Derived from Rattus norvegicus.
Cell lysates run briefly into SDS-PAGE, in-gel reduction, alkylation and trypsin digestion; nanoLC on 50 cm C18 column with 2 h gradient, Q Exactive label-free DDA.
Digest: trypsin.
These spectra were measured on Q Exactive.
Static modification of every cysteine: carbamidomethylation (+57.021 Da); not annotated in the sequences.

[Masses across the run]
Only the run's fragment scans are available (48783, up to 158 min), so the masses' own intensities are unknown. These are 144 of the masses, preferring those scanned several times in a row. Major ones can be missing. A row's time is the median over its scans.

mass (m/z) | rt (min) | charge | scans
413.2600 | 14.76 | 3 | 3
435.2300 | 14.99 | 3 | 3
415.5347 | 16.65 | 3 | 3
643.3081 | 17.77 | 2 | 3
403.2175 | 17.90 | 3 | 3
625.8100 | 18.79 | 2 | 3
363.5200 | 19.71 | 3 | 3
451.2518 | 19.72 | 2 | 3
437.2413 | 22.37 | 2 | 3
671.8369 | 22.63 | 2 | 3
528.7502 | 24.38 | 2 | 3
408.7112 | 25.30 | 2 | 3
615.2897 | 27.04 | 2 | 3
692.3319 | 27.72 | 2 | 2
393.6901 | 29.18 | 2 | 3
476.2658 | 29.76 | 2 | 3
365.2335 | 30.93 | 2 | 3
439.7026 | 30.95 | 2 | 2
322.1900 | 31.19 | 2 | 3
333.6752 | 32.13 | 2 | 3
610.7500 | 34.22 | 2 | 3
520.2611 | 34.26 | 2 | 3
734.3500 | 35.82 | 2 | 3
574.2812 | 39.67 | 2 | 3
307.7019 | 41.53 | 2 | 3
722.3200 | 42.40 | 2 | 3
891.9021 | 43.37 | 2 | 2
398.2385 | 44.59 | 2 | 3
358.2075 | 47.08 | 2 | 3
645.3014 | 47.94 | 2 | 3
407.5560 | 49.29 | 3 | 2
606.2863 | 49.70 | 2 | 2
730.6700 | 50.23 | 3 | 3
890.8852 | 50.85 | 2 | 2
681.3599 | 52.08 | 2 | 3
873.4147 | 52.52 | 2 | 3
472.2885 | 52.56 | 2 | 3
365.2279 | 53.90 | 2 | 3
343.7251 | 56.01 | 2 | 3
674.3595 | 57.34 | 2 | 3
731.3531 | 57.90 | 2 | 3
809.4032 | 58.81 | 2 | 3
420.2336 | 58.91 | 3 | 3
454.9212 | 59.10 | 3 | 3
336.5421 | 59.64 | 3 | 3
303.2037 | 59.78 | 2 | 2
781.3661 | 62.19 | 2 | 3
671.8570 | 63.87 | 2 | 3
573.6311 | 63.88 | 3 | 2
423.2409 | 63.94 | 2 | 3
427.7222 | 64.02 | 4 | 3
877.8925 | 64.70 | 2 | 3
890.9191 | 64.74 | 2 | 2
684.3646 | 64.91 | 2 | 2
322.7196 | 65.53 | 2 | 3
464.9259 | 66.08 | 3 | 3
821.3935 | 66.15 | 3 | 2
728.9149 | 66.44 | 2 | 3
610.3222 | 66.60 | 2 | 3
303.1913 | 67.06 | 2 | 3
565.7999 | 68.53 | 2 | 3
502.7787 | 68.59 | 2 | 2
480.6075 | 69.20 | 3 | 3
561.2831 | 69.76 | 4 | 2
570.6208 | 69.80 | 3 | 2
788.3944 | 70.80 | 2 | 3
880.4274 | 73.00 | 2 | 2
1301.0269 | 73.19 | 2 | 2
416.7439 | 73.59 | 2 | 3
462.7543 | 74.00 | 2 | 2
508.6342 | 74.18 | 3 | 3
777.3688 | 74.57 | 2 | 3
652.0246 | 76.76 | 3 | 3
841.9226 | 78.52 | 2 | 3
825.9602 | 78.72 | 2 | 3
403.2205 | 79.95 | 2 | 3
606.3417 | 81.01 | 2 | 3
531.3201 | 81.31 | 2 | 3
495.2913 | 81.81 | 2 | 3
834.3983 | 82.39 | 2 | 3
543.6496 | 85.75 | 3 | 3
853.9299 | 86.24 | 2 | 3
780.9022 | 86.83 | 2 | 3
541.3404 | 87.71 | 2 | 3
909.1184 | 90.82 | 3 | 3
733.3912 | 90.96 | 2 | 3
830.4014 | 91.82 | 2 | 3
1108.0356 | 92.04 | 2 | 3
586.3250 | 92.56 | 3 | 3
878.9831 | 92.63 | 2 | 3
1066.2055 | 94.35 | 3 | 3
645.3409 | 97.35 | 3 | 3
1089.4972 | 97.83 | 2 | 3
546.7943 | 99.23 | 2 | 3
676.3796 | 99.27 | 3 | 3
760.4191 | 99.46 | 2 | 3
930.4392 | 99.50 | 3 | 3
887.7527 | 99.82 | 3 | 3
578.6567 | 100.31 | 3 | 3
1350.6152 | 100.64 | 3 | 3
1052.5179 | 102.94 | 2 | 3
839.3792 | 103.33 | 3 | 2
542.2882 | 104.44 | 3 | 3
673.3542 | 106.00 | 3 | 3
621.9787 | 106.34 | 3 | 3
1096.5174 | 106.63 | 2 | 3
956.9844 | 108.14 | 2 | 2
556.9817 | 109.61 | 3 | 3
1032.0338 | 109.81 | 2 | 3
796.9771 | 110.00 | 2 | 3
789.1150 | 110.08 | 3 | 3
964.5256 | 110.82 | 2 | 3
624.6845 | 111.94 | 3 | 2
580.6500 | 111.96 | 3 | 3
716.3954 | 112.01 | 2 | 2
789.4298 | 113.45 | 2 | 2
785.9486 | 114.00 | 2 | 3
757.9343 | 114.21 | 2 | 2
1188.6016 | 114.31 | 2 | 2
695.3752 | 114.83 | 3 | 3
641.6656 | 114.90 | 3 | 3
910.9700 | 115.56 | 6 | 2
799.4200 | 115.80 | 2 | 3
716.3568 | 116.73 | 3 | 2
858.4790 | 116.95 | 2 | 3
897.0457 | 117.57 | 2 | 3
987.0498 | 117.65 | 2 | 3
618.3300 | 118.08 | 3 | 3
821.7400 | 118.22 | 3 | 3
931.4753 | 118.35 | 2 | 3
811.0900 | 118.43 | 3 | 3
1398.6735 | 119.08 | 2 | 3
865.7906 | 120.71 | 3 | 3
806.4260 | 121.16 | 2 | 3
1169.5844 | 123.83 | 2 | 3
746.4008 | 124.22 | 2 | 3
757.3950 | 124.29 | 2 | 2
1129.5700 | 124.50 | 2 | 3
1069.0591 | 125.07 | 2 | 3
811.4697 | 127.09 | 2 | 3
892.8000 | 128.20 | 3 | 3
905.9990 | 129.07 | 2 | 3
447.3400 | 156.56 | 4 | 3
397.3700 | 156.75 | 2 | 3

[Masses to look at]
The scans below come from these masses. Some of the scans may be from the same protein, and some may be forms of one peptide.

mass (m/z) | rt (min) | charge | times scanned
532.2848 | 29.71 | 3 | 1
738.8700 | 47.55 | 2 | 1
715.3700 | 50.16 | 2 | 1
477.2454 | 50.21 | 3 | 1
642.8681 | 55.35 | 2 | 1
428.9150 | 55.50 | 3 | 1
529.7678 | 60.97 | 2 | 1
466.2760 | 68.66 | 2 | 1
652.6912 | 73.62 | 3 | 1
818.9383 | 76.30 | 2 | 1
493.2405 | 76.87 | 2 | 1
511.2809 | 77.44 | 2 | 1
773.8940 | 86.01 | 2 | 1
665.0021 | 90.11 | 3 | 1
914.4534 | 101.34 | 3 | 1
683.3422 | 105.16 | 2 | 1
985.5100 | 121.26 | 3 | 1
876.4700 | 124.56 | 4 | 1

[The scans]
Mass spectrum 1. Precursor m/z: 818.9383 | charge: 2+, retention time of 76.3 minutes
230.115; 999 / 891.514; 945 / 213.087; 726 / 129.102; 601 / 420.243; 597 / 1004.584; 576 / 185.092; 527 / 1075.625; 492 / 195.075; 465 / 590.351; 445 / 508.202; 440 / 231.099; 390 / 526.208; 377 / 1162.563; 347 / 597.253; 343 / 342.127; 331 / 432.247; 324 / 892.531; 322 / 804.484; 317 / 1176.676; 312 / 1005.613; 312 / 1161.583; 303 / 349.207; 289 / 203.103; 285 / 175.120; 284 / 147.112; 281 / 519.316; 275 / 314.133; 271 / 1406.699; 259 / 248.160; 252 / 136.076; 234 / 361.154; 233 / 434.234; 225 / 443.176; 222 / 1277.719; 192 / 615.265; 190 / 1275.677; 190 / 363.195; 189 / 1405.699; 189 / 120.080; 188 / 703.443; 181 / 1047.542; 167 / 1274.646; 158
Interpreted peaks: 147.11 (y1 +K); 248.16 (y2 +T); 349.21 (y3 +T); 420.24 (y4 +A); 519.32 (y5 +V); 590.35 (y6 +A); 703.44 (y7 +I); 804.48 (y8 +T); 891.51 (y9 +S); 1004.58 (y10 +L); 1075.63 (y11 +A); 1176.68 (y12 +T); 1277.72 (y13 +T); 231.10 (b2 +ET); 129.10 (y1-H2O); 213.09 (b2-H2O); 342.13 (b3-H2O); 443.18 (b4-H2O); 615.27 (b6-H2O); 203.10 (a2)
Sequence: ETETTALSTIAVATTK (0.90)
From: Titin (Ttn, A0A8I5ZU83)
Apparently also in the isolation window: TQMLDQEELLASTR (2+, m/z 817.90): 175.12 (y1); 230.12 (b2); 361.15 (b3); 363.20 (y3); 434.23 (y4); 1274.65 (y11); 1405.70 (y12)

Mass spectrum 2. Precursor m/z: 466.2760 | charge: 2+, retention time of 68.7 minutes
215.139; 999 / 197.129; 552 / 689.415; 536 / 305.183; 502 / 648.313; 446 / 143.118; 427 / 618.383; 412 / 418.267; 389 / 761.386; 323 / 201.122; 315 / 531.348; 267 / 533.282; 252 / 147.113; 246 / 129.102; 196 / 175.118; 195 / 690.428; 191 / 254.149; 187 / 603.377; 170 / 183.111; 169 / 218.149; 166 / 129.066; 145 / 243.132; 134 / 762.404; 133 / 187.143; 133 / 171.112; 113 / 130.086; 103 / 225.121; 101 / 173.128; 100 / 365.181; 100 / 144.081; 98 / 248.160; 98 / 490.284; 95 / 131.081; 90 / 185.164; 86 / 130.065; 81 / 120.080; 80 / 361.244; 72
Interpreted peaks: 147.11 (y1 +K); 218.15 (y2 +A); 305.18 (y3 +S); 418.27 (y4 +L); 531.35 (y5 +I); 618.38 (y6 +S); 689.42 (y7 +A); 243.13 (b2 +EI); 129.10 (y1-H2O); 130.09 (y1-NH3); 201.12 (y2-NH3); 225.12 (b2-H2O); 215.14 (a2)
Sequence: EIASILSAK (0.99)
From: Titin (Ttn, A0A8I5ZU83)

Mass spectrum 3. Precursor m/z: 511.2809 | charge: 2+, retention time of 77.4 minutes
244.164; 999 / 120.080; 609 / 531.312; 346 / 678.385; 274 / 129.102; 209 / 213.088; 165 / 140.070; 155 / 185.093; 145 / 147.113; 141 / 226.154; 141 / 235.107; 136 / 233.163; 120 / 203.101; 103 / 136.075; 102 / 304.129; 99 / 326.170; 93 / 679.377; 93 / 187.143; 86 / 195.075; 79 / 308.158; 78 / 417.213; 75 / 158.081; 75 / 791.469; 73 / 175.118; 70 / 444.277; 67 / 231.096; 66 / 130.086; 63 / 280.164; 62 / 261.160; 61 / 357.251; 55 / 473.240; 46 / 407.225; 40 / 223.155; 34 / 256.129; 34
Interpreted peaks: 147.11 (y1 +K); 244.16 (y2 +P); 357.25 (y3 +I); 444.28 (y4 +S); 531.31 (y5 +S); 678.39 (y6 +F); 791.47 (y7 +L); 231.10 (b2 +ET); 129.10 (y1-H2O); 130.09 (y1-NH3); 226.15 (y2-H2O); 213.09 (b2-H2O); 326.17 (b3-H2O); 473.24 (b4-H2O); 203.10 (a2); 233.16 (internal LF-CO); 235.11 (internal FS); 261.16 (internal LF); 120.08 (F immonium)
Sequence: ETLFSSIPK (0.99)
From: Titin (Ttn, A0A8I5ZU83)

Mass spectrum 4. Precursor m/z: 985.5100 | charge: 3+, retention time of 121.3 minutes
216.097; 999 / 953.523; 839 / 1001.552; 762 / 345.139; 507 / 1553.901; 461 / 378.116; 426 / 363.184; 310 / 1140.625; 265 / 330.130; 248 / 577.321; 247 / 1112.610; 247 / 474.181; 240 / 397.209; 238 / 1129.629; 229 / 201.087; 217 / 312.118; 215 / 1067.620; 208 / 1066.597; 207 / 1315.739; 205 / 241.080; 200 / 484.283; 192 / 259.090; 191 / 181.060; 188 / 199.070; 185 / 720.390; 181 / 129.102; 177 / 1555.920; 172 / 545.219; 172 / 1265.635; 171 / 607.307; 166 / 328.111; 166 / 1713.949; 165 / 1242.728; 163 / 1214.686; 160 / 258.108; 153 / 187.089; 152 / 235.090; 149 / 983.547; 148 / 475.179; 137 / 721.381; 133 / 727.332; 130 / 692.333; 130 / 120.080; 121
Interpreted peaks: 363.18 (y3 +SEK); 577.32 (y5 +TI); 692.33 (y6 +D); 1001.55 (y9 +PLV); 1129.63 (y10 +K); 1242.73 (y11 +L); 1553.90 (y14 +PTI); 1713.95 (y15 +C); 1140.63 (y21 2+); 216.10 (b2 +SQ); 345.14 (b3 +E); 474.18 (b4 +E); 545.22 (b5 +A); 129.10 (y1-H2O); 983.55 (y9-H2O); 1112.61 (y10-NH3); 199.07 (b2-NH3); 328.11 (b3-NH3); 201.09 (internal EA); 241.08 (internal EE-H2O); 258.11 (internal QE); 259.09 (internal EE); 312.12 (internal EEA-H2O); 330.13 (internal EEA); 397.21 (internal EGPL)
Sequence: SQEEAEGPLADLCPTILKPLVDTISEK picked at isotope +1 (0.99)
From: Titin (Ttn, A0A8I5ZU83)

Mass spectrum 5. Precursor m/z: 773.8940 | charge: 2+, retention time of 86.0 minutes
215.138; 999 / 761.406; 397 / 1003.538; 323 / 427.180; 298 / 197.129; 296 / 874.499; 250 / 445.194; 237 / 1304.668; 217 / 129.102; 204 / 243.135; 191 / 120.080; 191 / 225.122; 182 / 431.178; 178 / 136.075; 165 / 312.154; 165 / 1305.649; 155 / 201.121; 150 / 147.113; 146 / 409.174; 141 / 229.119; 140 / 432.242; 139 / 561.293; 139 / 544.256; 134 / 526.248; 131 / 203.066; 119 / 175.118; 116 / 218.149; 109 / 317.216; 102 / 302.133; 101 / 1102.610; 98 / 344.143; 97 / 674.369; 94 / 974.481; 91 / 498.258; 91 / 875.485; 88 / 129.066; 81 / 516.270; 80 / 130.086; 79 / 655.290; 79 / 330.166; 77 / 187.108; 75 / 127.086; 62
Interpreted peaks: 147.11 (y1 +K); 218.15 (y2 +A); 317.22 (y3 +V); 432.24 (y4 +D); 561.29 (y5 +E); 674.37 (y6 +I); 761.41 (y7 +S); 874.50 (y8 +I); 1003.54 (y9 +E); 1102.61 (y10 +V); 1304.67 (y12 +SD); 243.14 (b2 +EI); 330.17 (b3 +S); 445.19 (b4 +D); 544.26 (b5 +V); 129.10 (y1-H2O); 130.09 (y1-NH3); 201.12 (y2-NH3); 225.12 (b2-H2O); 312.15 (b3-H2O); 427.18 (b4-H2O); 526.25 (b5-H2O); 655.29 (b6-H2O); 215.14 (a2); 516.27 (a5); 203.07 (internal SD); 229.12 (internal VE); 302.13 (internal SDV); 344.14 (internal DVE); 431.18 (internal SDVE)
Sequence: EISDVEISIEDVAK (0.99)
From: Titin (Ttn, A0A8I5ZU83)

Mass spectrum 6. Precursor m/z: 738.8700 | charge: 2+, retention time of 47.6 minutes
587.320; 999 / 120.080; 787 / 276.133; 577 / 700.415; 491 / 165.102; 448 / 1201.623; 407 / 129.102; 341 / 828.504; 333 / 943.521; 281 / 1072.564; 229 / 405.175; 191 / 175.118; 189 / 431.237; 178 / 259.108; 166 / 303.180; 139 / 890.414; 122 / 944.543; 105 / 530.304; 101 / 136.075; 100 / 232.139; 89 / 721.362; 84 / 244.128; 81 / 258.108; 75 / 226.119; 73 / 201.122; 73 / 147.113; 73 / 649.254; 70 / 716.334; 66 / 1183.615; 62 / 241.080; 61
Interpreted peaks: 175.12 (y1 +R); 232.14 (y2 +G); 303.18 (y3 +A); 431.24 (y4 +Q); 530.30 (y5 +V); 587.32 (y6 +G); 700.42 (y7 +I); 828.50 (y8 +K); 943.52 (y9 +D); 1072.56 (y10 +E); 1201.62 (y11 +E); 276.13 (b2 +FQ); 405.18 (b3 +E); 649.25 (b5 +ED); 890.41 (b7 +KI); 1183.62 (y11-H2O); 259.11 (b2-NH3); 244.13 (internal DK); 258.11 (internal QE); 120.08 (F immonium)
Sequence: FQEEDKIGVQAGR (0.99)
From: Titin (Ttn, A0A8I5ZU83)

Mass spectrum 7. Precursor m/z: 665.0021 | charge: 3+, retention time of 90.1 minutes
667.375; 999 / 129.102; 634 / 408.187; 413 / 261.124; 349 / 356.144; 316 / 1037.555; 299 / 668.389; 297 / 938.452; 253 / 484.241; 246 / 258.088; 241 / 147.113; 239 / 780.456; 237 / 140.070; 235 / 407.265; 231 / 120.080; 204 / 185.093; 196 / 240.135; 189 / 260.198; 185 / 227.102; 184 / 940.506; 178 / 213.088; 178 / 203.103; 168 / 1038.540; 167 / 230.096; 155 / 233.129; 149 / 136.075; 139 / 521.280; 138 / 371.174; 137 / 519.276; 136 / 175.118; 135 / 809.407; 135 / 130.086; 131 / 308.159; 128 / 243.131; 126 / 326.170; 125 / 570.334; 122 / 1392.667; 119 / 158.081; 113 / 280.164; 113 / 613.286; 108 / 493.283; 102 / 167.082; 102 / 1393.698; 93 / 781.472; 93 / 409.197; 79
Interpreted peaks: 147.11 (y1 +K); 260.20 (y2 +L); 407.27 (y3 +F); 570.33 (y4 +Y); 667.38 (y5 +P); 780.46 (y6 +L); 940.51 (y7 +C); 1037.56 (y8 +P); 519.28 (y8 2+); 1392.67 (y11 +PEE); 129.10 (y1-H2O); 130.09 (y1-NH3); 213.09 (b2-H2O); 326.17 (b3-H2O); 809.41 (b7-H2O); 938.45 (b8-H2O); 203.10 (a2); 227.10 (internal PE); 230.10 (internal PC-CO); 233.13 (internal PY-CO); 243.13 (internal LE); 258.09 (internal PC); 261.12 (internal PY); 356.14 (internal PEE); 371.17 (internal PCL); 484.24 (internal EKPE); 120.08 (F immonium); 136.08 (Y immonium)
Sequence: ETLEKPEEPCLPYFLK (0.99)
From: Titin (Ttn, A0A8I5ZU83)

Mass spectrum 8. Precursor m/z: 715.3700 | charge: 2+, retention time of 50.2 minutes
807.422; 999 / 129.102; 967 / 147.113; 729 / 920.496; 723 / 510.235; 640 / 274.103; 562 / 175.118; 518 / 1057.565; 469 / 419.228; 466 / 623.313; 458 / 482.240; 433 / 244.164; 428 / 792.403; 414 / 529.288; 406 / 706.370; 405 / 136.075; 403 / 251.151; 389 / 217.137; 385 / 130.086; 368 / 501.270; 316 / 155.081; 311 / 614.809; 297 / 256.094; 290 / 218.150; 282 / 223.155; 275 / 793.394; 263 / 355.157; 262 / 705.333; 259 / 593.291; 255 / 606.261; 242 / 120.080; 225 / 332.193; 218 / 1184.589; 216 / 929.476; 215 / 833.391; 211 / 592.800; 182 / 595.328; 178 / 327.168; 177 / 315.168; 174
Interpreted peaks: 147.11 (y1 +K); 218.15 (y2 +A); 332.19 (y3 +N); 419.23 (y4 +S); 706.37 (y7 +SSI); 807.42 (y8 +T); 920.50 (y9 +L); 1057.57 (y10 +H); 529.29 (y10 2+); 274.10 (b3 +GDT); 510.24 (b5 +VH); 623.31 (b6 +L); 129.10 (y1-H2O); 130.09 (y1-NH3); 315.17 (y3-NH3); 256.09 (b3-H2O); 355.16 (b4-H2O); 793.39 (b8-H2O); 482.24 (a5); 223.16 (internal HL-CO); 251.15 (internal HL)
Sequence: GDTVHLTSSISNAK (0.90)
From: Titin (Ttn, A0A8I5ZU83)

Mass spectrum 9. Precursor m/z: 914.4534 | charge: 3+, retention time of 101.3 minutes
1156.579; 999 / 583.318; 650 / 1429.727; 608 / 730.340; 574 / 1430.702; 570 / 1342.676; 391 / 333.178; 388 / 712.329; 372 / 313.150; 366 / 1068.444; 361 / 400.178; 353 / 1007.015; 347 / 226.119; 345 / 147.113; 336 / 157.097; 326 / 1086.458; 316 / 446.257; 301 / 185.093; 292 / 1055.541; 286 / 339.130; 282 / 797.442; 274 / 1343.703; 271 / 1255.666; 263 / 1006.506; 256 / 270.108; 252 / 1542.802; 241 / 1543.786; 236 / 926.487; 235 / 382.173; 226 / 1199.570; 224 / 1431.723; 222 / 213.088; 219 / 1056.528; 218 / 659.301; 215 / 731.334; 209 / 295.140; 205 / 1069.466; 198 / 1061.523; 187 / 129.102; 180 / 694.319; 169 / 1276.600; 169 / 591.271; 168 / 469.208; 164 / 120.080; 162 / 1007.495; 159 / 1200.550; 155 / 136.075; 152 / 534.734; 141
Interpreted peaks: 147.11 (y1 +K); 333.18 (y3 +GE); 446.26 (y4 +L); 583.32 (y5 +H); 797.44 (y7 +TL); 926.49 (y8 +E); 1055.54 (y9 +E); 1156.58 (y10 +T); 1255.67 (y11 +V); 1342.68 (y12 +S); 1429.73 (y13 +S); 1542.80 (y14 +L); 1006.51 (y19 2+); 185.09 (b2 +SP); 313.15 (b3 +Q); 400.18 (b4 +S); 659.30 (b7 +STA); 730.34 (b8 +A); 1086.46 (b12); 1199.57 (b13 +L); 129.10 (y1-H2O); 295.14 (b3-H2O); 382.17 (b4-H2O); 469.21 (b5-H2O); 712.33 (b8-H2O); 1068.44 (b12-H2O); 157.10 (a2); 213.09 (internal PD); 226.12 (internal PQ); 270.11 (internal PDG); 1007.02 (y19 2+ isotope)
Sequence: SPQSSTAAPDGSLLSSVTEETLHLGEK (0.99)
From: Titin (Ttn, A0A8I5ZU83)

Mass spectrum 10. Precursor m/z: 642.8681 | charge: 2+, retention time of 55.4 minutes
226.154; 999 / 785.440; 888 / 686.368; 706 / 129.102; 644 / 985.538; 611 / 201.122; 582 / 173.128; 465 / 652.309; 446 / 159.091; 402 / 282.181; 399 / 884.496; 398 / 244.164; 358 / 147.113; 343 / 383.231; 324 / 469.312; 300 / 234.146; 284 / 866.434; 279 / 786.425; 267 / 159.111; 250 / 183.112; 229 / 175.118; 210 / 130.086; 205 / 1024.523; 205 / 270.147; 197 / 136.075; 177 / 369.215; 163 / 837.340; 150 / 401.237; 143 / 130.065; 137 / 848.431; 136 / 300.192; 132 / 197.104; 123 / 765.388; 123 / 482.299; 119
Interpreted peaks: 147.11 (y1 +K); 244.16 (y2 +P); 469.31 (y4 +PK); 686.37 (y6 +GC); 785.44 (y7 +V); 884.50 (y8 +V); 985.54 (y9 +T); 201.12 (b2 +LS); 300.19 (b3 +V); 401.24 (b4 +T); 129.10 (y1-H2O); 130.09 (y1-NH3); 226.15 (y2-H2O); 183.11 (b2-H2O); 282.18 (b3-H2O); 383.23 (b4-H2O); 482.30 (b5-H2O); 173.13 (a2)
Sequence: LSVTVVGCPKPK (0.99)
From: Titin (Ttn, A0A8I5ZU83)

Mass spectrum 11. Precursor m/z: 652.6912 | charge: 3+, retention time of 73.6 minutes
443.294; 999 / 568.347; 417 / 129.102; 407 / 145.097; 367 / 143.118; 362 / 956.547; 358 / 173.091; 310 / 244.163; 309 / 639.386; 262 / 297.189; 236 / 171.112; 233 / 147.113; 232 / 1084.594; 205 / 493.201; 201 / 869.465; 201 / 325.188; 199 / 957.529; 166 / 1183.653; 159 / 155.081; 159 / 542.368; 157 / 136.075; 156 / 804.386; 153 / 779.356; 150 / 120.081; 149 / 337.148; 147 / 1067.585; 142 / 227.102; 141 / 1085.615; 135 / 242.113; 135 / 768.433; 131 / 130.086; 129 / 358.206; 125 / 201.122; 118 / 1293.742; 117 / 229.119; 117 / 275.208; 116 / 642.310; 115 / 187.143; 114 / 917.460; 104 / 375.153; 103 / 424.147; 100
Interpreted peaks: 147.11 (y1 +K); 275.21 (y2 +K); 443.29 (y4 +PA); 542.37 (y5 +V); 956.55 (y9); 1084.59 (y10 +Q); 1183.65 (y11 +V); 173.09 (b2 +AT); 129.10 (y1-H2O); 130.09 (y1-NH3); 1067.59 (y10-NH3); 155.08 (b2-H2O); 242.11 (b3-H2O); 642.31 (b7-H2O); 145.10 (a2); 201.12 (internal DL-CO); 229.12 (internal DL); 297.19 (internal PAK)
Sequence: ATSTADLLVQGEEVVPAKK (0.90)
From: Titin (Ttn, A0A8I5ZU83)
Apparently also in the isolation window: VAPEEHPTLLTEAPLNPK (3+, m/z 652.68): 171.11 (b2); 244.16 (y2); 358.21 (y3); 568.35 (y5); 869.47 (y8); 1293.74 (y12)

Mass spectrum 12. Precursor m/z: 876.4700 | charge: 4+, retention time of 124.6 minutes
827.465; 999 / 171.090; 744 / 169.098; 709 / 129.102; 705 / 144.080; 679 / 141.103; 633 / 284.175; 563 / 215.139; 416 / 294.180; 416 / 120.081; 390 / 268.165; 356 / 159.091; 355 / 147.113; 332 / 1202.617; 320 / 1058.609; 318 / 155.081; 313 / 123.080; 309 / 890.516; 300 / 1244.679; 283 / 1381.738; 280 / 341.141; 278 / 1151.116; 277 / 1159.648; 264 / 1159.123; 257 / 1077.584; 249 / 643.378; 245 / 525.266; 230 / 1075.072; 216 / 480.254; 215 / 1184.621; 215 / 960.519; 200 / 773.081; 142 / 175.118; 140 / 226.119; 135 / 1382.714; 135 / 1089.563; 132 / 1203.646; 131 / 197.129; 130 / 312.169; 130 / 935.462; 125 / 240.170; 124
Interpreted peaks: 147.11 (y1 +K); 294.18 (y2 +F); 480.25 (y3 +W); 890.52 (y7); 1058.61 (y9 +PA); 1244.68 (y11 +GE); 1381.74 (y12 +H); 284.18 (b5 2+); 935.46 (b8 +HCA); 1089.56 (b10 +PG); 1202.62 (b11 +I); 129.10 (y1-H2O); 1184.62 (b11-H2O); 215.14 (a2); 226.12 (internal APG); 268.17 (internal PGI); 120.08 (F immonium); 159.09 (W immonium)
Sequence: ELKPVHCAPGIPAVFEYLVHGEPAPTVLWFK picked at isotope +1 (0.90)
From: Titin (Ttn, A0A8I5ZU83)

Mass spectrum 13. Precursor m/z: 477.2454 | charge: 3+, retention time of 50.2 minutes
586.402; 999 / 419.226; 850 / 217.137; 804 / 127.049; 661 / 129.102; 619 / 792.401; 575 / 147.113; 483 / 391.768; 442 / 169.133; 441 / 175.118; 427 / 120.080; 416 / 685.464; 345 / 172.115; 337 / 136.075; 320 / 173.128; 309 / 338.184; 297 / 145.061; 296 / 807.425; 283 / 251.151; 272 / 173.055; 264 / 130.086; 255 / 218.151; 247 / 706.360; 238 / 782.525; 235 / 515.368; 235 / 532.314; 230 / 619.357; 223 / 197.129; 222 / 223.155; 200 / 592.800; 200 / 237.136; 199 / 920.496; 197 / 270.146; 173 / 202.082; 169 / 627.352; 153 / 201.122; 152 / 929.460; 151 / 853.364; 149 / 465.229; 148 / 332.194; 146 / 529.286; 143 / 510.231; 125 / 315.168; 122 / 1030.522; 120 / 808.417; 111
Same neutral mass as scan 8, in a different charge state and at about the same time. Shared peaks include that scan's y1, y2, y3, y4, y7, y8, y9 and y10 2+.
Interpreted peaks: 147.11 (y1 +K); 218.15 (y2 +A); 332.19 (y3 +N); 419.23 (y4 +S); 532.31 (y5 +I); 706.36 (y7 +SS); 807.43 (y8 +T); 920.50 (y9 +L); 529.29 (y10 2+ +H); 173.06 (b2 +GD); 510.23 (b5 +TVH); 129.10 (y1-H2O); 130.09 (y1-NH3); 201.12 (y2-NH3); 315.17 (y3-NH3); 145.06 (a2); 338.18 (internal TVH)
Sequence: GDTVHLTSSISNAK (0.99)
From: Titin (Ttn, A0A8I5ZU83)

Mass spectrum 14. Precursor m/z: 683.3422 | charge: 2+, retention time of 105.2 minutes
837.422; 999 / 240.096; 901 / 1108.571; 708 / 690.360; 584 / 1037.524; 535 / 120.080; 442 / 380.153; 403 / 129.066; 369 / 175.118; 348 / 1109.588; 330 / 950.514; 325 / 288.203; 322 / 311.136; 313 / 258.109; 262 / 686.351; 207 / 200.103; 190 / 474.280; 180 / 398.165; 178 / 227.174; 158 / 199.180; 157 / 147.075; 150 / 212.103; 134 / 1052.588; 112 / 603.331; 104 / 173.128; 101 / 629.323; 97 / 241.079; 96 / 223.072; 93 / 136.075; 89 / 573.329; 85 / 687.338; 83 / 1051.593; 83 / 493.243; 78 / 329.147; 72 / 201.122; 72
Interpreted peaks: 175.12 (y1 +R); 288.20 (y2 +L); 474.28 (y3 +W); 603.33 (y4 +E); 690.36 (y5 +S); 837.42 (y6 +F); 950.51 (y7 +L); 1037.52 (y8 +S); 1108.57 (y9 +A); 258.11 (b2 +EQ); 329.15 (b3 +A); 240.10 (b2-H2O); 241.08 (b2-NH3); 311.14 (b3-H2O); 398.17 (b4-H2O); 173.13 (internal SL-CO); 200.10 (internal QA); 201.12 (internal SL); 120.08 (F immonium)
Sequence: EQASLFSEWLR (0.99)
From: Titin (Ttn, A0A8I5ZU83)

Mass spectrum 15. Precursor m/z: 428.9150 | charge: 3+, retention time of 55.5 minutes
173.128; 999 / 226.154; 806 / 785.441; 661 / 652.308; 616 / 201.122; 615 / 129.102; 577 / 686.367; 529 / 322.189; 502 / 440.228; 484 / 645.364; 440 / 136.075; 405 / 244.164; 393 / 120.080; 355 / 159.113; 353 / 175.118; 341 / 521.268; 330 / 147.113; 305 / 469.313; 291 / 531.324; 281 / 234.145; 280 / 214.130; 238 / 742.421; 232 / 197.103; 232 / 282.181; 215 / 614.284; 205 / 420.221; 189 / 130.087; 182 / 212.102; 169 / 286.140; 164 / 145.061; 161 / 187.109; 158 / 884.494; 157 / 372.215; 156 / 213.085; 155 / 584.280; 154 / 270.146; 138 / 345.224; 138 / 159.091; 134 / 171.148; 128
The same neutral mass as scan 10, in a different charge state and at about the same time. Recurring here: scan 10's b2, y1, y2, y4, y6, y7 and y8.
Interpreted peaks: 147.11 (y1 +K); 244.16 (y2 +P); 469.31 (y4 +PK); 686.37 (y6 +GC); 785.44 (y7 +V); 884.49 (y8 +V); 201.12 (b2 +LS); 129.10 (y1-H2O); 130.09 (y1-NH3); 226.15 (y2-H2O); 282.18 (b3-H2O); 173.13 (a2)
Sequence: LSVTVVGCPKPK (0.99)
From: Titin (Ttn, A0A8I5ZU83)
Apparently also in the isolation window: LPNSVLGR (2+, m/z 428.25): 175.12 (y1); 345.22 (y3); 531.32 (y5); 645.36 (y6); 742.42 (y7)

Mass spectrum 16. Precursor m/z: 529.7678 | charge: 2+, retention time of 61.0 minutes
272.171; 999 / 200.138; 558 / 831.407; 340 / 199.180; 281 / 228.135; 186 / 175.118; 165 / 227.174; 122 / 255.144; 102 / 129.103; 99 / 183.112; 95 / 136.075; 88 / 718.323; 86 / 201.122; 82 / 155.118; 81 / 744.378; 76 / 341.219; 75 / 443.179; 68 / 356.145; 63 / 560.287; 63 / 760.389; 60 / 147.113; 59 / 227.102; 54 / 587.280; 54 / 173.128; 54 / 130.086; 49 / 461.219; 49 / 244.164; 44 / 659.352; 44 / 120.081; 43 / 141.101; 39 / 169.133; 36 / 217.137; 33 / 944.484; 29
Interpreted peaks: 175.12 (y1 +R); 272.17 (y2 +P); 587.28 (y5 +AED); 718.32 (y6 +M); 831.41 (y7 +L); 944.48 (y8 +I); 228.14 (b2 +NI); 341.22 (b3 +L); 255.14 (y2-NH3); 200.14 (a2); 199.18 (internal IL-CO); 227.17 (internal IL)
Sequence: NILMAEDPR (0.99)
From: Titin (Ttn, A0A8I5ZU83)

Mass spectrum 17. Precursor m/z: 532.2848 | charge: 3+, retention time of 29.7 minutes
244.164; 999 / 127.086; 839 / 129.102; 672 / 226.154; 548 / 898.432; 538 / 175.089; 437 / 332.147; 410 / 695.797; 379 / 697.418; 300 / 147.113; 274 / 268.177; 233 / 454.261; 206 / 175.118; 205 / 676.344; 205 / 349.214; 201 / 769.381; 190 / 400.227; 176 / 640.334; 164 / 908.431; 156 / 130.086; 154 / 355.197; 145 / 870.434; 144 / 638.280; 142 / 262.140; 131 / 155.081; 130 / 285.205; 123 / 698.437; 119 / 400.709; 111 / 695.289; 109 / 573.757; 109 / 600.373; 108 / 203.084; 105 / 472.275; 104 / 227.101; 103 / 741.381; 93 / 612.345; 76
Interpreted peaks: 147.11 (y1 +K); 244.16 (y2 +P); 472.28 (y4 +VE); 600.37 (y5 +K); 697.42 (y6 +P); 349.21 (y6 2+); 285.21 (b2 +KR); 640.33 (b5 +PEE); 769.38 (b6 +E); 898.43 (b7 +E); 676.34 (b11 2+); 129.10 (y1-H2O); 130.09 (y1-NH3); 226.15 (y2-H2O); 355.20 (y3-H2O); 454.26 (y4-H2O); 268.18 (b2-NH3); 612.35 (a5); 741.38 (a6); 227.10 (internal PE)
Sequence: KRPEEEEPKVEPK (0.99)
From: Titin (Ttn, A0A8I5ZU83)

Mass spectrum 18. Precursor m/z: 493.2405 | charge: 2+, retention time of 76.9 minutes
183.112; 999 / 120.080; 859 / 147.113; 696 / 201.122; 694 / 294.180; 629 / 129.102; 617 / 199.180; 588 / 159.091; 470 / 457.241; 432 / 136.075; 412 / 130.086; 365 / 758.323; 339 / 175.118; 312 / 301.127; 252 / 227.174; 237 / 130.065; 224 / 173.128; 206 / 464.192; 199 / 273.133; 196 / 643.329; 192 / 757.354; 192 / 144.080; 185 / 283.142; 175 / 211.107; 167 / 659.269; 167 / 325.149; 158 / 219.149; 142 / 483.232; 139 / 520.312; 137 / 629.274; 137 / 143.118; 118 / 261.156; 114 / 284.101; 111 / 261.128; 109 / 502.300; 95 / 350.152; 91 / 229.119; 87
Interpreted peaks: 147.11 (y1 +K); 294.18 (y2 +F); 457.24 (y3 +Y); 643.33 (y4 +W); 757.35 (y5 +N); 229.12 (b2 +EV); 129.10 (y1-H2O); 130.09 (y1-NH3); 211.11 (b2-H2O); 325.15 (b3-H2O); 201.12 (a2); 273.13 (internal NW-CO); 301.13 (internal NW); 350.15 (internal WY); 464.19 (internal NWY); 120.08 (F immonium); 136.08 (Y immonium); 159.09 (W immonium)
Sequence: EVNWYFK (0.99)
From: Titin (Ttn, A0A8I5ZU83)

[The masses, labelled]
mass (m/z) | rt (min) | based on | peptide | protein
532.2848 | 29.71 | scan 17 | KRPEEEEPKVEPK | Ttn
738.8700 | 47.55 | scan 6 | FQEEDKIGVQAGR | Ttn
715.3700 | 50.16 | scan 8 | GDTVHLTSSISNAK | Ttn
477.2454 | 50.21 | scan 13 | GDTVHLTSSISNAK | Ttn
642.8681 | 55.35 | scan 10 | LSVTVVGCPKPK | Ttn
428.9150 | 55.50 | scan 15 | LSVTVVGCPKPK | Ttn
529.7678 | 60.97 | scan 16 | NILMAEDPR | Ttn
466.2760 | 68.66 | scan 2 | EIASILSAK | Ttn
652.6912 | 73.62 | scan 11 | ATSTADLLVQGEEVVPAKK | Ttn
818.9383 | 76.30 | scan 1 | ETETTALSTIAVATTK | Ttn
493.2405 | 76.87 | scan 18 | EVNWYFK | Ttn
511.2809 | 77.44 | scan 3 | ETLFSSIPK | Ttn
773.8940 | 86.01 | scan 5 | EISDVEISIEDVAK | Ttn
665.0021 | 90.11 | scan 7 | ETLEKPEEPCLPYFLK | Ttn
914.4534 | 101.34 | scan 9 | SPQSSTAAPDGSLLSSVTEETLHLGEK | Ttn
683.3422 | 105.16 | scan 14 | EQASLFSEWLR | Ttn
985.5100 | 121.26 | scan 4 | SQEEAEGPLADLCPTILKPLVDTISEK picked at isotope +1 | Ttn
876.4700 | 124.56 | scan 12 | ELKPVHCAPGIPAVFEYLVHGEPAPTVLWFK picked at isotope +1 | Ttn

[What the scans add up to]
- Scans 1, 2, 3, 4, 5, 6, 7, 8, 9, 10, 11, 12, 13, 14, 15, 16, 17 and 18: 16 peptides of Titin (Ttn, A0A8I5ZU83). These scans cover residues 185-203, 605-620, 3414-3422, 3466-3491, 3566-3612, 3835-3861, 3993-4001, 4022-4032, 4098-4119, 4186-4233 and 4413-4425 of its 26931 residues.